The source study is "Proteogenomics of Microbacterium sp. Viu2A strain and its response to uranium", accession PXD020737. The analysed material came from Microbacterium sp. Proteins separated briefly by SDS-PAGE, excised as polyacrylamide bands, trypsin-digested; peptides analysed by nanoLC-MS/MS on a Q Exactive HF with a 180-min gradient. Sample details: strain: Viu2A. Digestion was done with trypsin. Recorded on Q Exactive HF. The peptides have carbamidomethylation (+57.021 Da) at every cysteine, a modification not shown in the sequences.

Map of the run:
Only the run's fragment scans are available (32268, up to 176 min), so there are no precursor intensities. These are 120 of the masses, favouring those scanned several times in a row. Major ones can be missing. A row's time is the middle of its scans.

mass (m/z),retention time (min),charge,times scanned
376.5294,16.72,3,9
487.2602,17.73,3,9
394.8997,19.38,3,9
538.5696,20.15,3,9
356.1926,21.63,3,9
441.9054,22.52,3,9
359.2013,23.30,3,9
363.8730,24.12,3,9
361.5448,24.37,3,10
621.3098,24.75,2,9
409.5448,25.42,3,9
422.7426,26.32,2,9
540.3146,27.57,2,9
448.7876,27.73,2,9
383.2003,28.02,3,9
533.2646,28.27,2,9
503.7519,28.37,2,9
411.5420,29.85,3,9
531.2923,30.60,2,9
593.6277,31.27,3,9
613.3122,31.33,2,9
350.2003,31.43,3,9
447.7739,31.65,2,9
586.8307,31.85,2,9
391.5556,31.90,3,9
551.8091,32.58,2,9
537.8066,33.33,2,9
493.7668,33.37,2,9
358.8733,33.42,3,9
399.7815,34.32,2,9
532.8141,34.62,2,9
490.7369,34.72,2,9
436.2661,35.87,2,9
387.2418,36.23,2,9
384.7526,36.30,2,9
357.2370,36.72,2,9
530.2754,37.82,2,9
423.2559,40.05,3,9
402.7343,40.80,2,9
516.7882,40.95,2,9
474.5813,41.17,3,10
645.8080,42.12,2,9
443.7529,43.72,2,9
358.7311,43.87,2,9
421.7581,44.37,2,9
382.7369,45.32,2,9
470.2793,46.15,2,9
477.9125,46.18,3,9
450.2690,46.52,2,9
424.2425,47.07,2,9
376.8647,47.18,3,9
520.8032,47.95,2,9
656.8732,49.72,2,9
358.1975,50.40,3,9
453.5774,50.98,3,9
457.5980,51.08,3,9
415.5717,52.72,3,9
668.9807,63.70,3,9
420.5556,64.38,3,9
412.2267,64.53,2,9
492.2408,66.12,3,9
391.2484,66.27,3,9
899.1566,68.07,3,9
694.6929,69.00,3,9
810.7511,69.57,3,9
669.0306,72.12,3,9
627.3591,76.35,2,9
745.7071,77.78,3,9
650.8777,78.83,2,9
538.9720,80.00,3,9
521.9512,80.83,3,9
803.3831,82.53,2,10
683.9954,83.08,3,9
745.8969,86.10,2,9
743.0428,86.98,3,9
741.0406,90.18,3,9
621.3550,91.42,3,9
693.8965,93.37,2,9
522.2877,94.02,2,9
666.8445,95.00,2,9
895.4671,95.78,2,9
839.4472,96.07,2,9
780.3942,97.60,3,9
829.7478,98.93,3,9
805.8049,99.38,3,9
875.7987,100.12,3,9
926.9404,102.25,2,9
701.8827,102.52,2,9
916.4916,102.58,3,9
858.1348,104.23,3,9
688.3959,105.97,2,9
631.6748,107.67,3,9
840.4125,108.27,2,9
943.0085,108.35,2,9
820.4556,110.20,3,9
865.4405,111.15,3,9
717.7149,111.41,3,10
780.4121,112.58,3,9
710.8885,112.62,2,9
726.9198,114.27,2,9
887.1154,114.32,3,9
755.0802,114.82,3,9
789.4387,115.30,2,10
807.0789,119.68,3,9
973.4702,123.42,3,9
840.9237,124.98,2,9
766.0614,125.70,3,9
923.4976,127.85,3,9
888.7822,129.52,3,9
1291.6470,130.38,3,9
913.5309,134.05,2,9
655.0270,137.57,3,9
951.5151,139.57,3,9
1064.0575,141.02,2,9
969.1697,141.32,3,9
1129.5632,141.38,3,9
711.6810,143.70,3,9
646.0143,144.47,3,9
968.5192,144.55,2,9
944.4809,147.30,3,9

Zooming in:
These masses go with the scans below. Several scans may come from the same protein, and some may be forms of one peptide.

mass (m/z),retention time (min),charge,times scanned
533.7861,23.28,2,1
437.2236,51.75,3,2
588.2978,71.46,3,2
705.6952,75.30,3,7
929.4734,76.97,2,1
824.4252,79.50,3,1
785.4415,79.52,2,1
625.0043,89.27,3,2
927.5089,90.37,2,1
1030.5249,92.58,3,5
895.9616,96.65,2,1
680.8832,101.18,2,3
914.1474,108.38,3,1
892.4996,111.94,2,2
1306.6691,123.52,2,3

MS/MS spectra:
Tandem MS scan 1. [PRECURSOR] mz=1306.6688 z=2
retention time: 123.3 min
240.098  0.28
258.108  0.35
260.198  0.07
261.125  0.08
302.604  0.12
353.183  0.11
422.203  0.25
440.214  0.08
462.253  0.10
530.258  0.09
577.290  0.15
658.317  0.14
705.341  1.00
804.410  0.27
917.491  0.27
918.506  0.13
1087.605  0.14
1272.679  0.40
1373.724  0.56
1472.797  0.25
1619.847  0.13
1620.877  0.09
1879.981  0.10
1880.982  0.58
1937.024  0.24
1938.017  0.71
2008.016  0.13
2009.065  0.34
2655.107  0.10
Peak annotations: 705.341 y7, 1373.724 y14, 1272.679 y13, 258.108 b2, 240.098 b2-H2O, 804.410 y8, 917.491 y9, 1472.797 y15, 1937.024 y19, 577.290 y5, 658.317 b6-H2O, 1087.605 y11, 2008.016 y20, 1619.847 y16, 353.183 b3-H2O, 1879.981 y18, 462.253 y4, 440.214 b4-H2O, 261.125 int. PY, 260.198 y2
Candidate sequences:
- EQISFAGPYFVTGQGLLVGADSDIK: 0.99
Protein: ABC transporter substrate-binding protein (F6W70_15615, A0A4Y4B383, Microbacterium maritypicum)

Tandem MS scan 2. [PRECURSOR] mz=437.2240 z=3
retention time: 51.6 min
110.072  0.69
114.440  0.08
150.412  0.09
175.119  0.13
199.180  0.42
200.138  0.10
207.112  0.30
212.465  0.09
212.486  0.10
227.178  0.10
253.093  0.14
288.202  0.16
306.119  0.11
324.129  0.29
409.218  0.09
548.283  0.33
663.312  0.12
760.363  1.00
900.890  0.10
Peak annotations: 760.363 y6, 110.072 H immonium, 199.180 a2, 548.283 y4, 324.129 int. ADH, 288.202 y2, 253.093 int. DH, 175.119 y1, 663.312 y5, 227.178 b2
Candidate sequences:
- LLADHPDMEIR: 0.99
Protein: N-acetyl-gamma-glutamyl-phosphate reductase (argC, A0ACD4BA41, Microbacterium maritypicum)

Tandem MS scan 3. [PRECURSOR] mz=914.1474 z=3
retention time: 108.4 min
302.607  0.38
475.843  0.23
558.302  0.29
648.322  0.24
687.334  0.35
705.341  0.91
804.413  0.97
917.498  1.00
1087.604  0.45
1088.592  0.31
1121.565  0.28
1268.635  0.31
Relative to scan 1, this peptide measures about 128.10 Da heavier. The peaks in common include scan 1's y7, y9 and y11.
Peak annotations: 917.498 y9, 705.341 y7, 1087.604 y11, 687.334 y7-H2O, 1268.635 b11, 1121.565 b10, 648.322 y6
Candidate sequences:
- KEQISFAGPYFVTGQGLLVGADSDIK: 0.90
Protein: ABC transporter substrate-binding protein (F6W70_15615, A0A4Y4B383, Microbacterium maritypicum)

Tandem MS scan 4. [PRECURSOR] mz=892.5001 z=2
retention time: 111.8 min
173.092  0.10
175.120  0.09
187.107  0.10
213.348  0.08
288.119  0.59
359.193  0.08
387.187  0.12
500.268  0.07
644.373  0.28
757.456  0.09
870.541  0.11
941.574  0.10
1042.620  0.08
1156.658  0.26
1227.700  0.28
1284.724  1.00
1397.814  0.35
Peak annotations: 1284.724 y13, 288.119 b3, 1397.814 y14, 1227.700 y12, 644.373 y6, 1156.658 y11, 387.187 b4, 870.541 y8, 941.574 y9, 173.092 b2, 175.120 y1, 757.456 y7, 359.193 a4, 1042.620 y10, 500.268 b5
Candidate sequences:
- TADVLGANTALIGLAIDR: 0.99
Protein: N-acetyl-gamma-glutamyl-phosphate reductase (argC, A0ACD4BA41, Microbacterium maritypicum)

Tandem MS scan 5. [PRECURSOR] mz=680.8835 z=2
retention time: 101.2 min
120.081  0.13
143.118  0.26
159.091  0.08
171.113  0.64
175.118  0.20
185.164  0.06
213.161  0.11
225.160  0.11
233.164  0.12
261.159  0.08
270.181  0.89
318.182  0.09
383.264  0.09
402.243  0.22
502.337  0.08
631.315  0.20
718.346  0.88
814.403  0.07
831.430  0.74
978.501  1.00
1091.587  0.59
Peak annotations: 978.501 y8, 270.181 b3, 718.346 y6, 831.430 y7, 171.113 b2, 1091.587 y9, 143.118 a2, 402.243 y3, 631.315 y5, 175.118 y1, 120.081 F immonium, 233.164 int. LF-CO, 213.161 int. LV, 383.264 b4, 261.159 int. LF, 814.403 y7-NH3, 185.164 int. LV-CO
Candidate sequences:
- GLVLFLSNDNLR: 0.95
- GLVLFISNDNLR: 0.05
The sequence fits with Ile and with Leu.
Protein: Aspartate-semialdehyde dehydrogenase (asd, A0A4Y4B5W3, Microbacterium maritypicum)

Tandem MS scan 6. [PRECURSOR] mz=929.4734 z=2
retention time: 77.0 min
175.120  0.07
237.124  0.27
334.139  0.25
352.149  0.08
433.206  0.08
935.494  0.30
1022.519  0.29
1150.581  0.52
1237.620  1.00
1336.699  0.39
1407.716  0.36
Peak annotations: 1237.620 y13, 1150.581 y12, 1336.699 y14, 1407.716 y15, 935.494 y9, 1022.519 y10, 237.124 a2, 334.139 b3-H2O, 352.149 b3, 433.206 b4-H2O, 175.120 y1
Candidate sequences:
- TYSVAVSGASGYAGGEILR: 0.90
Protein: N-acetyl-gamma-glutamyl-phosphate reductase (argC, A0ACD4BA41, Microbacterium maritypicum)

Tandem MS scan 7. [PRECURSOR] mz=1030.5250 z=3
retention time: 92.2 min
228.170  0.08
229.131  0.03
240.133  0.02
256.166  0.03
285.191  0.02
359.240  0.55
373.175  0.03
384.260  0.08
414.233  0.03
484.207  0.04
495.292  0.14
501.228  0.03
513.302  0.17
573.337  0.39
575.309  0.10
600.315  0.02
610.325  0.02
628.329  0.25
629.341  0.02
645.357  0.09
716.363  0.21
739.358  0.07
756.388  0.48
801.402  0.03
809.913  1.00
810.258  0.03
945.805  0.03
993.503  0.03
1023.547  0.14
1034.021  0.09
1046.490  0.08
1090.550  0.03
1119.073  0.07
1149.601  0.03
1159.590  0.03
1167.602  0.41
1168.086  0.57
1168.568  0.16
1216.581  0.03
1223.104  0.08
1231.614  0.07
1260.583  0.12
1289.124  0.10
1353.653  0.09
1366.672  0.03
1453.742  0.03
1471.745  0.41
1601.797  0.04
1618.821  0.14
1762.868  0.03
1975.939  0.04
Peak annotations: 809.913 y15++, 359.240 y3, 756.388 b7, 1471.745 b14, 1167.602 y22++, 573.337 y5, 628.329 b6, 513.302 b5, 1023.547 b10, 1618.821 y15, 495.292 b5-H2O, 1289.124 y24++, 575.309 y10++, 1353.653 y25++, 1034.021 y19++, 228.170 a3, 1223.104 y23-NH3++, 384.260 b4, 739.358 b7-NH3, 1231.614 y23++, 1119.073 y21++, 1601.797 y15-NH3, 1453.742 b14-H2O, 501.228 int. KEDQ, 1090.550 y20++, 993.503 y9, 256.166 b3, 229.131 y2-NH3, 801.402 y15-NH3++, 414.233 int. GVKE, 1149.601 y10, 285.191 int. GVK, 610.325 b6-H2O
Candidate sequences:
- VGVKEDQPGLGYLDPVTGDRTGFDVDIAR: 0.90
Protein: ABC transporter substrate-binding protein (F6W70_15615, A0A4Y4B383, Microbacterium maritypicum)

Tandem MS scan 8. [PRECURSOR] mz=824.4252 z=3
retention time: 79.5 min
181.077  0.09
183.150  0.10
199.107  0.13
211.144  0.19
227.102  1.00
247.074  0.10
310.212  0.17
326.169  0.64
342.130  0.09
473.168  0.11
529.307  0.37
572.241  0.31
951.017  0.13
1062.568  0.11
Peak annotations: 326.169 int. PEV, 529.307 y4, 572.241 b5, 310.212 int. VPL, 1062.568 y9, 473.168 b4, 247.074 b2, 342.130 int. DPE
Candidate sequences:
- MDPEVPLVVSEVNPHAIDERPK: 0.60
Protein: Aspartate-semialdehyde dehydrogenase (asd, A0A4Y4B5W3, Microbacterium maritypicum), if the peptide is right

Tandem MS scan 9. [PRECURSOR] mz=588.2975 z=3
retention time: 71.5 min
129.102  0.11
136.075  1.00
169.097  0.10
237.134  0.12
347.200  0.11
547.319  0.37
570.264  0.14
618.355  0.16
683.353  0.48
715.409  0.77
Peak annotations: 136.075 Y immonium, 715.409 y7, 683.353 b6, 547.319 y5, 618.355 y6, 570.264 b5, 237.134 b2, 347.200 y3, 169.097 int. PA
Candidate sequences:
- VHAFDLYSDPATVATR: 0.90
Protein: AAA family ATPase (PWF71_12555, A0AAJ5VEP0, Microbacterium maritypicum)

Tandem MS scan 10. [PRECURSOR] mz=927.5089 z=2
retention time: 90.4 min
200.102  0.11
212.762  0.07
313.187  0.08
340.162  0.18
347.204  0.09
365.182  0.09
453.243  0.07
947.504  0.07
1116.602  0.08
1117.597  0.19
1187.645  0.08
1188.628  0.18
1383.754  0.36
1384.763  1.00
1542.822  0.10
Peak annotations: 1383.754 y14, 200.102 b2, 347.204 y3, 1187.645 y12, 1116.602 y11, 313.187 b3, 453.243 b5-H2O
Candidate sequences:
- QALSAPVAGLNASVLDATR: 0.90
Protein: AAA family ATPase (PWF71_12555, A0AAJ5VEP0, Microbacterium maritypicum)

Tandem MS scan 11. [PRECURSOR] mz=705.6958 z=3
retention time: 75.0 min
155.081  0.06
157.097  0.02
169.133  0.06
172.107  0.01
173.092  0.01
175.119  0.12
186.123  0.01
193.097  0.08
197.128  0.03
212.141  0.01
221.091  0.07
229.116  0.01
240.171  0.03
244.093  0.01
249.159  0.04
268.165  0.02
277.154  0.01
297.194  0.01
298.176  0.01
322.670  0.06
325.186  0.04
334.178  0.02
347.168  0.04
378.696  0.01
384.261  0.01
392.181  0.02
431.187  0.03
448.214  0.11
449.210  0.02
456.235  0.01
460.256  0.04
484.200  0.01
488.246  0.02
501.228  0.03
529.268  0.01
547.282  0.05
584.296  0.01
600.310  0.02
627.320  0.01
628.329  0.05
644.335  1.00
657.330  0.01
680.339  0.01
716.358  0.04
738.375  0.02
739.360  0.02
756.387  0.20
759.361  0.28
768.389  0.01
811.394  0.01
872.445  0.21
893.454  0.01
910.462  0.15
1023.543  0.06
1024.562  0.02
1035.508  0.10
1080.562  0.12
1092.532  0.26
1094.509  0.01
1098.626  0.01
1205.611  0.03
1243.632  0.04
Against scan 7, the neutral mass is about 974.49 Da lighter. Recurring here: that scan's b4, b6, b7 and b10. Shifted by that mass, divided by the ion's charge: scan 7's y10 to 175.119 (y1 here), y15 to 644.335 (y6 here), y15++ to 322.670 (y6++ here).
Peak annotations: 644.335 y6, 759.361 y7, 1092.532 y10, 872.445 y8, 756.387 b7, 910.462 b9, 1080.562 b11, 175.119 y1, 448.214 y4, 1035.508 y9, 193.097 int. GY-CO, 221.091 int. GY, 322.670 y6++, 155.081 int. PG, 169.133 int. PV-CO, 1023.543 b10, 628.329 b6, 547.282 y5, 325.186 int. PGLG, 347.168 y3, 249.159 int. YL-CO, 1243.632 b12, 197.128 int. PV, 501.228 int. KEDQ, 1205.611 y11, 431.187 y4-NH3, 488.246 int. PGLGY, 268.165 int. PGL, 739.360 b7-NH3, 334.178 int. LGY, 392.181 int. YLD, 157.097 b2, 738.375 b7-H2O, 244.093 int. DQ, 378.696 b7++, 298.176 int. PVT, 529.268 y5-H2O, 277.154 int. YL, 229.116 int. LD, 384.261 b4
Candidate sequences:
- VGVKEDQPGLGYLDPVTGDR: 0.99
Protein: ABC transporter substrate-binding protein (F6W70_15615, A0A4Y4B383, Microbacterium maritypicum)

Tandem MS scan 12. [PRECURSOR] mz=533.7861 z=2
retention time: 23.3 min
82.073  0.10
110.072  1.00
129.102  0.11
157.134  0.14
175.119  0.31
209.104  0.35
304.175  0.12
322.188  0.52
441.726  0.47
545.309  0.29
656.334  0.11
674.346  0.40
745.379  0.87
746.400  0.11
Peak annotations: 110.072 H immonium, 745.379 y7, 322.188 b3, 441.726 y8++, 674.346 y6, 209.104 int. HA, 175.119 y1, 545.309 y5, 157.134 a2, 304.175 b3-H2O, 656.334 y6-H2O
Candidate sequences:
- ALHAEAGLER: 0.99
Protein: Aspartate-semialdehyde dehydrogenase (asd, A0A4Y4B5W3, Microbacterium maritypicum)

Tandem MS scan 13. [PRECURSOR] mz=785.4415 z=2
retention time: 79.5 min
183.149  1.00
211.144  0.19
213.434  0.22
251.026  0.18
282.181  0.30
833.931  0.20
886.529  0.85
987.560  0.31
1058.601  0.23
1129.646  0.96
Peak annotations: 183.149 int. PI-CO, 1129.646 y11, 886.529 y8, 987.560 y9, 282.181 int. PIA, 1058.601 y10, 211.144 int. PI
Candidate sequences:
- ETPIAATPTTLVLDK: 0.90
Protein: Thiol-disulfide isomerase (MLI01_20600, A0A4Y4B5P8, Microbacterium maritypicum)

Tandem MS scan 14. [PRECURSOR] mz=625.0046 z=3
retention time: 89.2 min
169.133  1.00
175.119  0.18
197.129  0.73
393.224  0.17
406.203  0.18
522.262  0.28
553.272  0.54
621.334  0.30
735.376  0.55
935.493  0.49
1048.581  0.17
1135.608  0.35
Peak annotations: 169.133 a2, 197.129 b2, 735.376 y6, 935.493 y8, 1135.608 y10, 621.334 y5, 522.262 y4, 175.119 y1, 393.224 y3, 1048.581 y9
Candidate sequences:
- VPVFTGHSLSINVEFAR: 0.99
Protein: Aspartate-semialdehyde dehydrogenase (asd, A0A4Y4B5W3, Microbacterium maritypicum)

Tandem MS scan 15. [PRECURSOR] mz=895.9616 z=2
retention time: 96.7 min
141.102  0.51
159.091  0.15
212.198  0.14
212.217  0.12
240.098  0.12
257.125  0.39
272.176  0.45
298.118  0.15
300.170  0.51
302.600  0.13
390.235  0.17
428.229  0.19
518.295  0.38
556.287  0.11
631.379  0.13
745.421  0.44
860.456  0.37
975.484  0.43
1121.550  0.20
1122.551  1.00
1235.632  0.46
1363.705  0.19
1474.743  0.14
Peak annotations: 1122.551 y11, 300.170 b2, 1235.632 y12, 272.176 a2, 745.421 y8, 975.484 y10, 257.125 int. QQ, 518.295 y6, 860.456 y9, 1363.705 y13, 428.229 b3, 390.235 y4, 159.091 W immonium, 1474.743 y14-NH3, 631.379 y7, 556.287 b4
Candidate sequences:
- IWQQIFDN[+0.9840]NLGASGVK: 0.85
- IWQQIFDNN[+0.9840]LGASGVK: 0.10
The fragments leave the site open.
Protein: ABC transporter substrate-binding protein (F6W70_15615, A0A4Y4B383, Microbacterium maritypicum)

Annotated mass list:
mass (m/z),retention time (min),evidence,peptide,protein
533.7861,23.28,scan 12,ALHAEAGLER,asd
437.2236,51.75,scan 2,LLADHPDMEIR,argC
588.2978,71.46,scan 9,VHAFDLYSDPATVATR,AAA family ATPase (A0AAJ5VEP0)
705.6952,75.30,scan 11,VGVKEDQPGLGYLDPVTGDR,ABC transporter substrate-binding protein (A0A4Y4B383)
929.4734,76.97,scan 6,TYSVAVSGASGYAGGEILR,argC
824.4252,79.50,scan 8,MDPEVPLVVSEVNPHAIDERPK (uncertain),"asd, if the peptide is right"
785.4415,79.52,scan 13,ETPIAATPTTLVLDK,Thiol-disulfide isomerase (A0A4Y4B5P8)
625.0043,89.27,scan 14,VPVFTGHSLSINVEFAR,asd
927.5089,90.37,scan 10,QALSAPVAGLNASVLDATR,AAA family ATPase (A0AAJ5VEP0)
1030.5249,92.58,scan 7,VGVKEDQPGLGYLDPVTGDRTGFDVDIAR,ABC transporter substrate-binding protein (A0A4Y4B383)
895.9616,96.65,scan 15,IWQQIFDN[+0.9840]NLGASGVK (site uncertain),ABC transporter substrate-binding protein (A0A4Y4B383)
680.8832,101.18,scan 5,GLVLFLSNDNLR,asd
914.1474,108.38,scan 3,KEQISFAGPYFVTGQGLLVGADSDIK,ABC transporter substrate-binding protein (A0A4Y4B383)
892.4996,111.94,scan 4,TADVLGANTALIGLAIDR,argC
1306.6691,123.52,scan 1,EQISFAGPYFVTGQGLLVGADSDIK,ABC transporter substrate-binding protein (A0A4Y4B383)

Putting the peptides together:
- Scans 1, 3, 7, 11 and 15: 5 peptides of ABC transporter substrate-binding protein (F6W70_15615, A0A4Y4B383, Microbacterium maritypicum). These scans cover residues 73-101, 147-172 and 280-295 of its 305 residues.
- Scans 2, 4 and 6: 3 peptides of N-acetyl-gamma-glutamyl-phosphate reductase (argC, A0ACD4BA41, Microbacterium maritypicum). These scans cover residues 2-31 and 288-305 of its 350 residues.
- Scans 5, 12 and 14: 3 peptides of Aspartate-semialdehyde dehydrogenase (asd, A0A4Y4B5W3, Microbacterium maritypicum). These scans cover residues 146-155, 257-273 and 323-334 of its 356 residues. Scan 8 may belong here too.
- Scans 9 and 10: 2 peptides of AAA family ATPase (PWF71_12555, A0AAJ5VEP0, Microbacterium maritypicum). These scans cover residues 385-403 and 1178-1193 of its 1222 residues.